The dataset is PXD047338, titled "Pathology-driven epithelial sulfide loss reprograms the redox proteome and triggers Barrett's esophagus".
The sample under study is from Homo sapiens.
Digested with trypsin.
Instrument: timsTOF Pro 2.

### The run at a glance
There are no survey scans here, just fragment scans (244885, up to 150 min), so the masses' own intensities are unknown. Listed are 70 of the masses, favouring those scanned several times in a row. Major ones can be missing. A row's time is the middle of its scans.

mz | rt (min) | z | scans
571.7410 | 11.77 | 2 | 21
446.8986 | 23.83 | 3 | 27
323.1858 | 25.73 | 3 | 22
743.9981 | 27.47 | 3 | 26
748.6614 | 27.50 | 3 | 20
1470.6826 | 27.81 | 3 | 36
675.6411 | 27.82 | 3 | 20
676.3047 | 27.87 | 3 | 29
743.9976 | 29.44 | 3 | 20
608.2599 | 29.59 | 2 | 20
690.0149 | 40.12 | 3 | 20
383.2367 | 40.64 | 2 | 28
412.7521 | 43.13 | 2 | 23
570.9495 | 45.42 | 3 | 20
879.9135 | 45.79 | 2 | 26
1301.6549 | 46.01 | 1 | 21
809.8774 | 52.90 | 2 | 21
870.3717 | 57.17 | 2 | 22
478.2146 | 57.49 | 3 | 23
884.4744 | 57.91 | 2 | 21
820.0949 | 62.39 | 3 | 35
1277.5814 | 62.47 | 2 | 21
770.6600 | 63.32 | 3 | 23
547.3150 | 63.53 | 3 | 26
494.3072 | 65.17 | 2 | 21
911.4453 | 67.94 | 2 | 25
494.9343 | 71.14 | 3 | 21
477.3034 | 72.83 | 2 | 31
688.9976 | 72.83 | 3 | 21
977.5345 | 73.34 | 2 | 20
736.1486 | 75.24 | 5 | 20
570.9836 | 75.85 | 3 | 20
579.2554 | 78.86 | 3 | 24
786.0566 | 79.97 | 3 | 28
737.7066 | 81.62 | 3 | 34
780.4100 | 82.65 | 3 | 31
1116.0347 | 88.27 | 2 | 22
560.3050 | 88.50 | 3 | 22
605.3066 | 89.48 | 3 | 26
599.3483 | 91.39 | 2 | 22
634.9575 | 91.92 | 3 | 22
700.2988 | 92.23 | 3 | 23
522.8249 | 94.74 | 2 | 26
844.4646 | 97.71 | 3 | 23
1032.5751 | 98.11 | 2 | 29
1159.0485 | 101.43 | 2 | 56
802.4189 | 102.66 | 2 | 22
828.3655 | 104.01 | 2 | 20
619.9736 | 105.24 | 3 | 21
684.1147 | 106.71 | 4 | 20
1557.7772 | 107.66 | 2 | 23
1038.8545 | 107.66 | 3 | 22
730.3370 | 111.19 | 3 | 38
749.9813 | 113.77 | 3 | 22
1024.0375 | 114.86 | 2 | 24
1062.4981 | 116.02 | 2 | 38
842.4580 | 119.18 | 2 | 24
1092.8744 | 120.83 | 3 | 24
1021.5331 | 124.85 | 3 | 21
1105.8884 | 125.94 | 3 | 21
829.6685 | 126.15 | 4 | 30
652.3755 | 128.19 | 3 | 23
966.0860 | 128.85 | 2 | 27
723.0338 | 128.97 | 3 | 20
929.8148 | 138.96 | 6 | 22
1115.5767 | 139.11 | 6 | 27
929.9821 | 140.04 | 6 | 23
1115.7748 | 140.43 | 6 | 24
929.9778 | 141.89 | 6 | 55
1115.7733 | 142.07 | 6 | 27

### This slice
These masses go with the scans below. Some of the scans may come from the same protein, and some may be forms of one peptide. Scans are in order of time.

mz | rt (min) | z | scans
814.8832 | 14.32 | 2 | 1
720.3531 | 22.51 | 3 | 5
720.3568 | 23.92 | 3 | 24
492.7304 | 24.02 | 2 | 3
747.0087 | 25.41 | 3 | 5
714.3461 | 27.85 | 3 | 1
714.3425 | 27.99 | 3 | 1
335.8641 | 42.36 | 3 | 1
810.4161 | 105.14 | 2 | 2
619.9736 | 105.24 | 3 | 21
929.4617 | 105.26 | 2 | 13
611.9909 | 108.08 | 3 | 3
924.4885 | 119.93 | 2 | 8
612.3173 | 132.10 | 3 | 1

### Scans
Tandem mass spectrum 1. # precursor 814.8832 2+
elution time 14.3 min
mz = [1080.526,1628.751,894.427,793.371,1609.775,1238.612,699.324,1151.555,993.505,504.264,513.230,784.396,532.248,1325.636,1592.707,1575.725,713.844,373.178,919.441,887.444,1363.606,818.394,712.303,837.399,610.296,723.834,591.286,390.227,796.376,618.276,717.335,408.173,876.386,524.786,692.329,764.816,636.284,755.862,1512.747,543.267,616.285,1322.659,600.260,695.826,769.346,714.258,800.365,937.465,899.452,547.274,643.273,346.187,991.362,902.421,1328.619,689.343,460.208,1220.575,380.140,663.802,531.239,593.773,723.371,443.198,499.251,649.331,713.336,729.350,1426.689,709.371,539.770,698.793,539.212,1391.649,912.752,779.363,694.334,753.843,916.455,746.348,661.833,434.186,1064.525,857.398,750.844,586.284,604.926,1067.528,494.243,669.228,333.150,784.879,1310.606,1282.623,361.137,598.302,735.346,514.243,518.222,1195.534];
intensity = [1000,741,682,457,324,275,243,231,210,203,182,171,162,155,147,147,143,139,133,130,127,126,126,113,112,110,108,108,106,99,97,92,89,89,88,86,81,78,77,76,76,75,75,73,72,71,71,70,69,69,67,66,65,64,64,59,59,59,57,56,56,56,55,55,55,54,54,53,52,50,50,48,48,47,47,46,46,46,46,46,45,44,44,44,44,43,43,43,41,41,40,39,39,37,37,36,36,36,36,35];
Peaks accounted for: 591.286 y6, 692.329 y7, 793.371 y8, 894.427 y9, 993.505 y10, 1080.526 y11, 1151.555 y12, 1238.612 y13, 1325.636 y14, 1426.689 y15, 713.844 y15^2, 636.284 b7, 735.346 b8, 937.465 b10, 1310.606 b14, 532.248 y11-17^2, 1220.575 y13-18, 755.862 y16-17^2, 373.178 b4-18, 460.208 b5-18, 531.239 b6-18, 618.276 b7-18, 717.335 b8-18, 818.394 b9-18, 919.441 b10-18
ID: TTTSSASVTTTSNASGR (near certain)

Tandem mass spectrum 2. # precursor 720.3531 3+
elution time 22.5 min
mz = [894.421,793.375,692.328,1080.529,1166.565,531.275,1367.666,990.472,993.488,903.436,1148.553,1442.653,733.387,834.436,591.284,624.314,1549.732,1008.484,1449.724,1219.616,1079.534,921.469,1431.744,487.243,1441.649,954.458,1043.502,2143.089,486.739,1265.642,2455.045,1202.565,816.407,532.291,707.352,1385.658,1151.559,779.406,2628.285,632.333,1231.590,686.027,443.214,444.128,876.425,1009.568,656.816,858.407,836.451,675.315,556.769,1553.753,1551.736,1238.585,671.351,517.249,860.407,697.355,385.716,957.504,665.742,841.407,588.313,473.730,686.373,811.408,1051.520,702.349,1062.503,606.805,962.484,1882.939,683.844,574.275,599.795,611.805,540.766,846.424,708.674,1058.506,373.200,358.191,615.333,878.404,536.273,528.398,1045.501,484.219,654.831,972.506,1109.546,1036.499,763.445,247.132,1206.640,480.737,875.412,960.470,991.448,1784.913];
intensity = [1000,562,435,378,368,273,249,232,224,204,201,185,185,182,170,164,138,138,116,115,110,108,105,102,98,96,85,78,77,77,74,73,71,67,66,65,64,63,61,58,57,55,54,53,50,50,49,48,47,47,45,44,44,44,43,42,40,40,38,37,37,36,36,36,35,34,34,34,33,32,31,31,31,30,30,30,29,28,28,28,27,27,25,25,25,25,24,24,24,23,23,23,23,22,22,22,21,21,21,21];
Relative to scan 1, this peptide measures about 530.29 Da heavier. The peaks in common include that scan's y6, y7, y8, y9, y10, y11, y12 and y13. Moved by the same mass: scan 1's b7 to 1166.565 (b12 here), b8 to 1265.642 (b13 here).
Peaks accounted for: 591.284 y6, 692.328 y7, 793.375 y8, 894.421 y9, 993.488 y10, 1080.529 y11, 540.766 y11^2, 1151.559 y12, 1238.585 y13, 632.333 b6, 733.387 b7, 834.436 b8, 921.469 b9, 1008.484 b10, 1079.534 b11, 1166.565 b12, 1265.642 b13, 683.844 b14^2, 675.315 y7-17, 876.425 y9-18, 358.191 b7-18^2, 816.407 b8-18, 903.436 b9-18, 990.472 b10-18, 1062.503 b11-17, 531.275 b11-18^2, 1148.553 b12-18, 624.314 b13-18^2, 1449.724 b15-18, 1551.736 b16-17
ID: RSTSVTTTSSASVTTTSNASGR (near certain)

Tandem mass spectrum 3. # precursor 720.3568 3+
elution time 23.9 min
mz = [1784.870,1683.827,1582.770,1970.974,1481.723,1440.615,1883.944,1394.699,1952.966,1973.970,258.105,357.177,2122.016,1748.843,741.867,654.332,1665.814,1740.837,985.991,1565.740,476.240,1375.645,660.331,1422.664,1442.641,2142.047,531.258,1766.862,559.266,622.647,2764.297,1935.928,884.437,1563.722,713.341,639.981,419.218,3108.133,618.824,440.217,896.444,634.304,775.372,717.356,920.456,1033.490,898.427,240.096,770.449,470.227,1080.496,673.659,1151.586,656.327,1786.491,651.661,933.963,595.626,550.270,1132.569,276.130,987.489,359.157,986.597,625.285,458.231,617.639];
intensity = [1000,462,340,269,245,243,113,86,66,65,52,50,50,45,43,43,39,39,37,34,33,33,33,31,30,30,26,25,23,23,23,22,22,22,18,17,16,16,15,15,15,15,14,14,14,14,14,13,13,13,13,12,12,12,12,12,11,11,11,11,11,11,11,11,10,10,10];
Peaks accounted for: 618.824 y12^2, 654.332 y13^2, 1394.699 y14, 1481.723 y15, 1582.770 y16, 1683.827 y17, 1784.870 y18, 1883.944 y19, 1970.974 y20, 985.991 y20^2, 476.240 b5, 1033.490 y10-17, 1132.569 y11-17, 1565.740 y16-17, 1665.814 y17-18, 1766.862 y18-18, 884.437 y18-17^2, 933.963 y19-17^2, 1952.966 y20-18, 258.105 b3-18, 357.177 b4-18, 458.231 b5-18, 559.266 b6-18, 660.331 b7-18
ID: STSVTTTSSASVTTTSNASGRR (very likely)

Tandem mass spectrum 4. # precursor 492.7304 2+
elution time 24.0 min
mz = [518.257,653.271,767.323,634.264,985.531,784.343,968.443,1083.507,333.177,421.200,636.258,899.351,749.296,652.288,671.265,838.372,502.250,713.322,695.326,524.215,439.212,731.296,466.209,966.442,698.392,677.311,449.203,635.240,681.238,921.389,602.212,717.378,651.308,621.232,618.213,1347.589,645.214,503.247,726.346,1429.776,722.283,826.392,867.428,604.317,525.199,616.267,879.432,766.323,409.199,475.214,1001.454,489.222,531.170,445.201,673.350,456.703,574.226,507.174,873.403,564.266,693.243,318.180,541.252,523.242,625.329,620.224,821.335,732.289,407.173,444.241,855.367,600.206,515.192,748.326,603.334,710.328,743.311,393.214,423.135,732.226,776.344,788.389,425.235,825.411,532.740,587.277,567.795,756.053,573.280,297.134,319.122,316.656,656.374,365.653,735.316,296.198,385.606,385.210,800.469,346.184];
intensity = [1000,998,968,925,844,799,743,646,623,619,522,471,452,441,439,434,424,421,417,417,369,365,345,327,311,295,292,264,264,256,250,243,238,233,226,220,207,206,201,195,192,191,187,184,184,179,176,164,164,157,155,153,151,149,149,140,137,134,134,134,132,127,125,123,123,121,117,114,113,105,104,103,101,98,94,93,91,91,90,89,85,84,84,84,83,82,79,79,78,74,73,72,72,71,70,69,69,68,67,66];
Peaks accounted for: 333.177 y3, 518.257 y5, 671.265 y6, 784.343 y7, 652.288 b6, 767.323 b7, 296.198 b3-18, 449.203 b4-18
ID: SLLEGQDAK with an aluminium ion in place of three protons (+23.958 Da) (unlocalised) (very likely)

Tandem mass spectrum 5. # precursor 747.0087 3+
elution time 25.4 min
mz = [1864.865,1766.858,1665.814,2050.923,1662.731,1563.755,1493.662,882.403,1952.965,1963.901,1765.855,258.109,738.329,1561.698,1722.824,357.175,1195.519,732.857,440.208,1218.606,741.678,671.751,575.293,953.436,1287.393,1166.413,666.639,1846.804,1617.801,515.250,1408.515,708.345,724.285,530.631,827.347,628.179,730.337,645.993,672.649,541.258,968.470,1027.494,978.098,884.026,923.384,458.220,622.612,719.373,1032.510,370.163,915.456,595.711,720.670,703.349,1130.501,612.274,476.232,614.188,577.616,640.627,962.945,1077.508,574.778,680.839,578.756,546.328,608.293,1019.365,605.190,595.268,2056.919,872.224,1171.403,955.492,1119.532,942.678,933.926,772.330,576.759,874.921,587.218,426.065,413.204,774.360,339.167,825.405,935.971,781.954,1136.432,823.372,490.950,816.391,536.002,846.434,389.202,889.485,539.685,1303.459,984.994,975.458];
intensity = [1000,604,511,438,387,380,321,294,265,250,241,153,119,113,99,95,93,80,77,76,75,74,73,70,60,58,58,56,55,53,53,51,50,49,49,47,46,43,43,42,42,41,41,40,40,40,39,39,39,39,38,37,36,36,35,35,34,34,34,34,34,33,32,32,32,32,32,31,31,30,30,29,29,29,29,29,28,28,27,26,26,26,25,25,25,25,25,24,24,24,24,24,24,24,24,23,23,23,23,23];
Peaks accounted for: 827.347 y7, 1130.501 y10, 1561.698 y15, 1662.731 y16, 882.403 y17^2, 1864.865 y18, 1963.901 y19, 2050.923 y20, 476.232 b5, 1032.510 y10-98, 1218.606 y12-98, 823.372 y16-17^2, 1665.814 y17-98, 1766.858 y18-98, 1846.804 y18-18, 1952.965 y20-98, 1027.494 y21-98^2, 258.109 b3-18, 357.175 b4-18, 458.220 b5-18, 389.202 int. TSVT
ID: STSVTTTSSASVTTTSNAS[Phospho]GRR (toss-up); STSVTTTSSASVTTTS[Phospho]NASGRR (long shot)

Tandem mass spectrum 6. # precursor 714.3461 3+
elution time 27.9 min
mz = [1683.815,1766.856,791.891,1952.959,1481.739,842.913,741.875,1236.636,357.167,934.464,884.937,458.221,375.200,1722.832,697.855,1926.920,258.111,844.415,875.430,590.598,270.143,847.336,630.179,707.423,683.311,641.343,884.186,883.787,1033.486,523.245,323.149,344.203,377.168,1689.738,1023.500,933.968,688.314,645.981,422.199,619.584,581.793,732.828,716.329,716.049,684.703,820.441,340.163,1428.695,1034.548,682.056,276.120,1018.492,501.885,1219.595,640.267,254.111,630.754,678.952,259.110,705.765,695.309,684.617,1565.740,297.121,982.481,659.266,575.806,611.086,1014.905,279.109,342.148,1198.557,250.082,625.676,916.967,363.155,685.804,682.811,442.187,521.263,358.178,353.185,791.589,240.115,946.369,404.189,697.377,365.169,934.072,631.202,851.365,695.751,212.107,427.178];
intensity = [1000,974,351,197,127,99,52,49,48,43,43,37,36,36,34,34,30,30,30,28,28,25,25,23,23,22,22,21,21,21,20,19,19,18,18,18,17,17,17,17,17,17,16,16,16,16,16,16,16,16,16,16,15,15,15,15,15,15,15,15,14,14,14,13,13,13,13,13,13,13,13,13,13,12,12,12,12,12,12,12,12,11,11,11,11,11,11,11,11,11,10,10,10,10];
Peaks accounted for: 1236.636 y12, 697.855 y14^2, 1481.739 y15, 791.891 y16^2, 1683.815 y17, 1766.856 y18, 1952.959 y20, 276.120 b3, 458.221 b5, 1033.486 y10-17, 1219.595 y12-17, 1565.740 y16-17, 875.430 y18-17^2, 1018.492 y21-18^2, 258.111 b3-18, 270.143 int. SVT[Dehydrated], 377.168 int. TTSS
ID: STSVT[Dehydrated]TTSSASVTTTSNASGRR (long shot); STSVTT[Dehydrated]TSSASVTTTSNASGRR (long shot)

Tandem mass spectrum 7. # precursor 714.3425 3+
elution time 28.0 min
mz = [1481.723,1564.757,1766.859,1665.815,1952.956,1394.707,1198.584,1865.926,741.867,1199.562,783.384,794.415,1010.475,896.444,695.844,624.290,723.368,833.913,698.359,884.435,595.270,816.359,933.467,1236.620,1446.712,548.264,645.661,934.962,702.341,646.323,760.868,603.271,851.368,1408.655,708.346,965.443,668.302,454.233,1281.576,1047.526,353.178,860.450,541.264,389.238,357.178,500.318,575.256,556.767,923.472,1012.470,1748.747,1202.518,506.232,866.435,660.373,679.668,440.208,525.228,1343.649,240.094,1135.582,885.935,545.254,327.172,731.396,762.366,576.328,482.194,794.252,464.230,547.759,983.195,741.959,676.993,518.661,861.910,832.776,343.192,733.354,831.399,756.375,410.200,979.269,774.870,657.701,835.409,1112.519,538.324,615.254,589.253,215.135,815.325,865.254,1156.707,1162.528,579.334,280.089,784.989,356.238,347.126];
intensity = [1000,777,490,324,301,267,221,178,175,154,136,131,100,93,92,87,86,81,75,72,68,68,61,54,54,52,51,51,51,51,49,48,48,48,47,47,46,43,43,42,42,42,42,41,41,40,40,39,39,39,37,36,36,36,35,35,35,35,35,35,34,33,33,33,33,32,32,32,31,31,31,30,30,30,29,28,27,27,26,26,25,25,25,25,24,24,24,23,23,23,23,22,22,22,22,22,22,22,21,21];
Peaks accounted for: 1236.620 y12, 1394.707 y14, 1766.859 y18, 1865.926 y19, 933.467 y19^2, 1952.956 y20, 831.399 y8-17, 1564.757 y16-18, 783.384 y16-17^2, 1665.815 y17-18, 357.178 b4-18, 440.208 b5-18, 541.264 b6-18, 708.346 parent-18^3
ID: STSVT[Dehydrated]TTSSASVTTTSNASGRR (long shot); STSVTT[Dehydrated]TSSASVTTTSNASGRR (long shot)

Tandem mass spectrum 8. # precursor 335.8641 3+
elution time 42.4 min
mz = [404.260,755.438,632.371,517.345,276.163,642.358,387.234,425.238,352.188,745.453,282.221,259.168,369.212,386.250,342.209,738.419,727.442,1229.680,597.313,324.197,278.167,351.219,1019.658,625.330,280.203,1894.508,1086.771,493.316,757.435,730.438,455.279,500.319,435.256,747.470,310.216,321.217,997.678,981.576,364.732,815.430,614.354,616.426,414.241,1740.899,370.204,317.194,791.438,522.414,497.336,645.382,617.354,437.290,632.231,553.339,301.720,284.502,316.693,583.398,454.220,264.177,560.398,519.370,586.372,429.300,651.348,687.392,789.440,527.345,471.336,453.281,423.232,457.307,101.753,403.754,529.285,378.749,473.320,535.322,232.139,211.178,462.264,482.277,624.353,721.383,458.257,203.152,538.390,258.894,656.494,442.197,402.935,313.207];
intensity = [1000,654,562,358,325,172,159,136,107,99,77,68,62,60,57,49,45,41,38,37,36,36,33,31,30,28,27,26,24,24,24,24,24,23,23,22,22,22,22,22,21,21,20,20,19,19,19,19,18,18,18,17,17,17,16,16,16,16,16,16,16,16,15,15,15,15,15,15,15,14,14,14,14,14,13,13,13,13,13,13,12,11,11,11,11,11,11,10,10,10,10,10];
Peaks accounted for: 276.163 y2, 404.260 y3, 517.345 y4, 632.371 y5, 316.693 y5^2, 745.453 y6, 386.250 y3-18, 387.234 y3-17, 500.319 y4-17, 614.354 y5-18, 727.442 y6-18, 425.238 b4-64, 458.257 int. DIKT
ID: M[Oxidation]LLDIKTR (near certain)

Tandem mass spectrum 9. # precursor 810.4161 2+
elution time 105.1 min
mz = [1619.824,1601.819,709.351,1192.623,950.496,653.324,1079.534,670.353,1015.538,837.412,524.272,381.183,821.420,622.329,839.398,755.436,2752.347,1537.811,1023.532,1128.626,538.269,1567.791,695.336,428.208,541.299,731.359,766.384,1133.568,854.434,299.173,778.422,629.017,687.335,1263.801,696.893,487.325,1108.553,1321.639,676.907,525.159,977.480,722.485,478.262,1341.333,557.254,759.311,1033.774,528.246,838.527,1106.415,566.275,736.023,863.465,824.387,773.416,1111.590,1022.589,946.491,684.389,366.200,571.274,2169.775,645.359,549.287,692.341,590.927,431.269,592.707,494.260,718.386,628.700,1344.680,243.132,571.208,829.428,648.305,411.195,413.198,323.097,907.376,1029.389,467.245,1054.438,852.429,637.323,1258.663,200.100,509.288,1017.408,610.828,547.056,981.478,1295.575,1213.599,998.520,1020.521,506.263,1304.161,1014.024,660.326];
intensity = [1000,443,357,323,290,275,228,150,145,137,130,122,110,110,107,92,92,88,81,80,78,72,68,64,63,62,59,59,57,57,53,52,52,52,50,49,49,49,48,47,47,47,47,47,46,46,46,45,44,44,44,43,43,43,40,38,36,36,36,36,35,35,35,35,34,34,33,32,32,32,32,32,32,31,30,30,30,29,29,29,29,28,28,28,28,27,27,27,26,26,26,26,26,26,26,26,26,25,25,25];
Peaks accounted for: 381.183 y3, 494.260 y4, 622.329 y5, 709.351 y6, 837.412 y7, 950.496 y8, 1079.534 y9, 1192.623 y10, 299.173 b3, 428.208 b4, 541.299 b5, 670.353 b6, 998.520 b9, 645.359 y6-64, 692.341 y6-17, 773.416 y7-64, 467.245 y8-17^2, 1015.538 y9-64, 1128.626 y10-64, 411.195 b4-17, 524.272 b5-17, 653.324 b6-17, 766.384 b7-17, 981.478 b9-17, 1108.553 b10-18, 778.422 parent-64^2, 1619.824 parent
ID: QGLEIELQSQLSM[Oxidation]K (near certain)

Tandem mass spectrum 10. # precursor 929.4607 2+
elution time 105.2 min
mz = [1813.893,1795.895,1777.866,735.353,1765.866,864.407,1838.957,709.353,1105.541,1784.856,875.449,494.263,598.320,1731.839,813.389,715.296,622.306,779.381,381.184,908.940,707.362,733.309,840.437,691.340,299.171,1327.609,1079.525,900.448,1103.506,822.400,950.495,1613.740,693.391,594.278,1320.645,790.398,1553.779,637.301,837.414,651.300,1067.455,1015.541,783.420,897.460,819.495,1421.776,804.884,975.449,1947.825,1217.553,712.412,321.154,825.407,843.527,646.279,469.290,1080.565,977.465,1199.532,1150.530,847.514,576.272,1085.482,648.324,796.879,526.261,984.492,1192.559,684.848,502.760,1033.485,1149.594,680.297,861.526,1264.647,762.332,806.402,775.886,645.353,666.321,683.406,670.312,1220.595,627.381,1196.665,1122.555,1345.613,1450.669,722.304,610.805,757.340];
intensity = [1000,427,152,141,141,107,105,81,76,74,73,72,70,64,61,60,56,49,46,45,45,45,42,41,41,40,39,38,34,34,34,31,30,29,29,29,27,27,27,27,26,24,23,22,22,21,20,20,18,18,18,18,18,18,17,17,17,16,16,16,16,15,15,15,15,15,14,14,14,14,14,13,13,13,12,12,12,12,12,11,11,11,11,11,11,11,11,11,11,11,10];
Peaks accounted for: 381.184 y3, 494.263 y4, 709.353 y6, 837.414 y7, 950.495 y8, 1079.525 y9, 1345.613 y11, 822.400 y14^2, 779.381 b7, 1149.594 b10, 645.353 y6-64, 691.340 y6-18, 1015.541 y9-64, 1327.609 y11-18, 790.398 y14-64^2, 813.389 y14-18^2, 897.460 parent-64^2
ID: TLQGLEIELQSQLSM[Oxidation]K with an aluminium ion in place of three protons (+23.958 Da) (unlocalised) (long shot); TIQGLEIELQSQLSM[Oxidation]K and an aluminium ion in place of three protons (+23.958 Da), position not fixed by the fragments (long shot)

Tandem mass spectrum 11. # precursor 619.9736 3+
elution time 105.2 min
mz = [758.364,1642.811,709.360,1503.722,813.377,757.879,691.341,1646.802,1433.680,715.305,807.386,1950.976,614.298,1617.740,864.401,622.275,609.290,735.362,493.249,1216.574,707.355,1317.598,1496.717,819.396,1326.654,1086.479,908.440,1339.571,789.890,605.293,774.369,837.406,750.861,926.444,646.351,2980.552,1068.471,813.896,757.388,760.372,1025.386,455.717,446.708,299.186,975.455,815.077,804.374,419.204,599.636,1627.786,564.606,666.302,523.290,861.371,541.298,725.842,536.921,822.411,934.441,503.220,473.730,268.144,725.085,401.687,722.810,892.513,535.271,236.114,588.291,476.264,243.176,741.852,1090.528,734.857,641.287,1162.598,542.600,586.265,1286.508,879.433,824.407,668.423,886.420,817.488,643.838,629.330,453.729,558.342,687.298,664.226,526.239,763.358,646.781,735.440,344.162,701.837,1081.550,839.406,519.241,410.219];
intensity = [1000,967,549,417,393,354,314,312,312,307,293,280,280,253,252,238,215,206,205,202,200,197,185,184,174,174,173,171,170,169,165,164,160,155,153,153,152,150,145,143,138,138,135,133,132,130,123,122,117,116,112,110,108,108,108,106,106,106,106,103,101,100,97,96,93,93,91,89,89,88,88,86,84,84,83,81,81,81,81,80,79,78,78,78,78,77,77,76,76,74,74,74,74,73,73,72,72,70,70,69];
Peaks accounted for: 709.360 y6, 837.406 y7, 419.204 y7^2, 1216.574 y10, 758.364 y13^2, 822.411 y14^2, 908.440 b8, 605.293 y5-17, 691.341 y6-18, 819.396 y7-18, 1086.479 y9-17, 813.377 y14-18^2, 813.896 y14-17^2, 614.298 parent-17^3
ID: TLQGLEIELQSQLSM[Oxidation]K with an aluminium ion in place of three protons (+23.958 Da); the site is not settled (long shot); TIQGLEIELQSQLSM[Oxidation]K plus an aluminium ion in place of three protons (+23.958 Da), site not determined (long shot)

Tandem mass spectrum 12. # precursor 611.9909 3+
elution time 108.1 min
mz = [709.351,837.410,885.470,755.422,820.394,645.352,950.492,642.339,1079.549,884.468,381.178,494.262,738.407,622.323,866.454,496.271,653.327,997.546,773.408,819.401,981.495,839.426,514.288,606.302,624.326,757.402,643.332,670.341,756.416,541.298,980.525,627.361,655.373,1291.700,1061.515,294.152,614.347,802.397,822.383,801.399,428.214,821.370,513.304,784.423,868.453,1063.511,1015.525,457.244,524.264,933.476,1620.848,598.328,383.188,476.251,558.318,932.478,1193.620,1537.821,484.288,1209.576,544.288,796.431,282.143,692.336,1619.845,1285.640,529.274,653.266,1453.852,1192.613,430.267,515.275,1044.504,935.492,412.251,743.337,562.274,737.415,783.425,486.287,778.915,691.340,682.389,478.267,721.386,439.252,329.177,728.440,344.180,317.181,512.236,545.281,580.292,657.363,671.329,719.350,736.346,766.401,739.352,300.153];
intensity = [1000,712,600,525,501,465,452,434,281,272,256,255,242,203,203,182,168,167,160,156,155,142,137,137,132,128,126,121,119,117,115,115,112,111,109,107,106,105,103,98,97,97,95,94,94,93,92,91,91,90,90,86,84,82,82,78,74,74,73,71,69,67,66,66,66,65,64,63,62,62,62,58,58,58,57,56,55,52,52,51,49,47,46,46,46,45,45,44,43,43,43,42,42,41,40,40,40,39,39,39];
Peaks accounted for: 294.152 y2, 381.178 y3, 494.262 y4, 622.323 y5, 709.351 y6, 837.410 y7, 950.492 y8, 1079.549 y9, 1192.613 y10, 1619.845 y14, 513.304 b5, 642.339 b6, 755.422 b7, 884.468 b8, 997.546 b9, 317.181 y3-64, 430.267 y4-64, 476.251 y4-18, 558.318 y5-64, 645.352 y6-64, 691.340 y6-18, 692.336 y6-17, 773.408 y7-64, 819.401 y7-18, 820.394 y7-17, 932.478 y8-18, 933.476 y8-17, 1061.515 y9-18, 801.399 y14-18^2, 383.188 b4-17, 496.271 b5-17, 624.326 b6-18, 737.415 b7-18, 738.407 b7-17, 866.454 b8-18, 980.525 b9-17, 614.347 a6, 282.143 int. GLE-18, 300.153 int. GLE, 412.251 int. LQGL, 428.214 int. QGLE, 1193.620 y10 M+1, 1620.848 y14 M+1
ID: TLQGLEIELQSQLSM[Oxidation]K (toss-up); TIQGLEIELQSQLSM[Oxidation]K (toss-up)

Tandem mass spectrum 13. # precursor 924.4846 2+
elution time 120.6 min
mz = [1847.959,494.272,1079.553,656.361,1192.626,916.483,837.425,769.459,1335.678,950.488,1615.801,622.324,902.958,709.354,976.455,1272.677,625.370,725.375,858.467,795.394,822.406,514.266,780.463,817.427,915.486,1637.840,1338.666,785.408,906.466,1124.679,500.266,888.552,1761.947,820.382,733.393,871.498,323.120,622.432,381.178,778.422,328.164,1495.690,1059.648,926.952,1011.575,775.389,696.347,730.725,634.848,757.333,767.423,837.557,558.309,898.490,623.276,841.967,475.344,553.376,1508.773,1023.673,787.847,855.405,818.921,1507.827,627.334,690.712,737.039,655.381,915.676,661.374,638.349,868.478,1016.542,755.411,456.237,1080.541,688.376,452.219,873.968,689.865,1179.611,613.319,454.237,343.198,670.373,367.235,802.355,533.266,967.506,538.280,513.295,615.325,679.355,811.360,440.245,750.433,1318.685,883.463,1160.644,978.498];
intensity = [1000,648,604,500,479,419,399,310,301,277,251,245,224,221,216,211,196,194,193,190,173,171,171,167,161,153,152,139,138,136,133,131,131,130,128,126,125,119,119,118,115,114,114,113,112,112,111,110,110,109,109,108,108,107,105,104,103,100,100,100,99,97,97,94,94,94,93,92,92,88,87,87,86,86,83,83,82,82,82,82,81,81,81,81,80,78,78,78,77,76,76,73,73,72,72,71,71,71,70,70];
Peaks accounted for: 381.178 y3, 494.272 y4, 622.324 y5, 709.354 y6, 837.425 y7, 950.488 y8, 1079.553 y9, 1192.626 y10, 1335.678 y11, 817.427 y14^2, 873.968 y15^2, 343.198 b3, 513.295 b5, 656.361 b6, 769.459 b7, 898.490 b8, 1011.575 b9, 820.382 y7-17, 841.967 y15-64^2, 638.349 b6-18, 915.486 parent-18^2
ID: TLQGLE[Methyl]IELQSQLSM[Oxidation]K (toss-up); TIQGLE[Methyl]IELQSQLSM[Oxidation]K (toss-up)

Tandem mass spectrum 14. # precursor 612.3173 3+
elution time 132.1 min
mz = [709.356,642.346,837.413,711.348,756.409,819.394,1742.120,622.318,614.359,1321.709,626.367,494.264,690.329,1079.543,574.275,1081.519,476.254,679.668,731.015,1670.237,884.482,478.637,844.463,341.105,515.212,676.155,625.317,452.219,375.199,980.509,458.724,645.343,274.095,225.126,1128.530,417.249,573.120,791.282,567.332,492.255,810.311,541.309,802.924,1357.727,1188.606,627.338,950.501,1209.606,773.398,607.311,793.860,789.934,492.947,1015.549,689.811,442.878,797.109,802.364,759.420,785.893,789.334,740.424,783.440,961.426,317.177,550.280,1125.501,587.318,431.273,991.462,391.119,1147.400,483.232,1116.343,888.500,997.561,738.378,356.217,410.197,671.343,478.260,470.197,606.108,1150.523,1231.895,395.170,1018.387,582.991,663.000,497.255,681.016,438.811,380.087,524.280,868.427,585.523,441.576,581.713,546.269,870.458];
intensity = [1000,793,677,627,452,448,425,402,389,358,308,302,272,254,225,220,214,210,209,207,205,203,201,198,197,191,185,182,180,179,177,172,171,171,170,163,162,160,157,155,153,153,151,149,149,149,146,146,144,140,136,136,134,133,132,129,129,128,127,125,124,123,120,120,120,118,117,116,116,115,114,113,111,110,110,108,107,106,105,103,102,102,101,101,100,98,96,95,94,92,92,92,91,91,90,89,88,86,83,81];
Peaks accounted for: 494.264 y4, 622.318 y5, 709.356 y6, 837.413 y7, 950.501 y8, 1079.543 y9, 642.346 b6, 884.482 b8, 997.561 b9, 476.254 y4-18, 819.394 y7-18, 1015.549 y9-64, 625.317 b6-17, 356.217 int. LEI
ID: TLQGLEIELQSQLSM[Oxidation]K at M+1 (long shot); TLQ[Deamidated]GLEIELQSQLSM[Oxidation]K (long shot); TIQ[Deamidated]GLEIELQSQLSM[Oxidation]K (long shot)

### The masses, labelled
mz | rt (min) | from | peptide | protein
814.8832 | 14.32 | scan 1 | TTTSSASVTTTSNASGR | KRT13 (or a close relative), a contaminant
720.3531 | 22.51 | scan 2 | RSTSVTTTSSASVTTTSNASGR | KRT13 (or a close relative), a contaminant
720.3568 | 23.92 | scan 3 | STSVTTTSSASVTTTSNASGRR | KRT13 (or a close relative), a contaminant
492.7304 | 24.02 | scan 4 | SLLEGQDAK with an aluminium ion in place of three protons (+23.958 Da); the site is not settled | KRT13 (or a close relative), a contaminant
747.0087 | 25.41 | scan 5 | STSVTTTSSASVTTTSNAS[Phospho]GRR (only a guess) | KRT13 (or a close relative), a contaminant, if the peptide is right
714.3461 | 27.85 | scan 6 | STSVT[Dehydrated]TTSSASVTTTSNASGRR (only a guess) | KRT13 (or a close relative), a contaminant, if the peptide is right
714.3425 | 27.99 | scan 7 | STSVT[Dehydrated]TTSSASVTTTSNASGRR (only a guess) | KRT13 (or a close relative), a contaminant, if the peptide is right
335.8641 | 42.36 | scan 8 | M[Oxidation]LLDIKTR | KRT13 (or a close relative), a contaminant
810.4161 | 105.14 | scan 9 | QGLEIELQSQLSM[Oxidation]K | KRT13 (or a close relative), a contaminant
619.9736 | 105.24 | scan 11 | TLQGLEIELQSQLSM[Oxidation]K with an aluminium ion in place of three protons (+23.958 Da) (unlocalised) (only a guess) | KRT13 (or a close relative), a contaminant, if the peptide is right
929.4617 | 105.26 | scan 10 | TLQGLEIELQSQLSM[Oxidation]K + an aluminium ion in place of three protons (+23.958 Da) (site open) (only a guess) | KRT13 (or a close relative), a contaminant, if the peptide is right
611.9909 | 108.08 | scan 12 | TLQGLEIELQSQLSM[Oxidation]K (I or L uncertain) | KRT13 (or a close relative), a contaminant
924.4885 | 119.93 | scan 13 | TLQGLE[Methyl]IELQSQLSM[Oxidation]K (I or L uncertain) | KRT13 (or a close relative), a contaminant
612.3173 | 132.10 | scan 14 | TLQGLEIELQSQLSM[Oxidation]K at M+1 (I or L uncertain) | KRT13 (or a close relative), a contaminant

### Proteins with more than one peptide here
- Scans 1, 2, 3, 4, 8, 9, 12, 13 and 14: 7 peptides of Keratin, type I cytoskeletal 13 (KRT13, P13646), a common contaminant. These scans cover residues 327-342, 390-397, 407-415 and 429-451 of its 458 residues. 4 of the peptides could also come from a close relative. Scans 5, 6, 7, 10 and 11 may belong here too.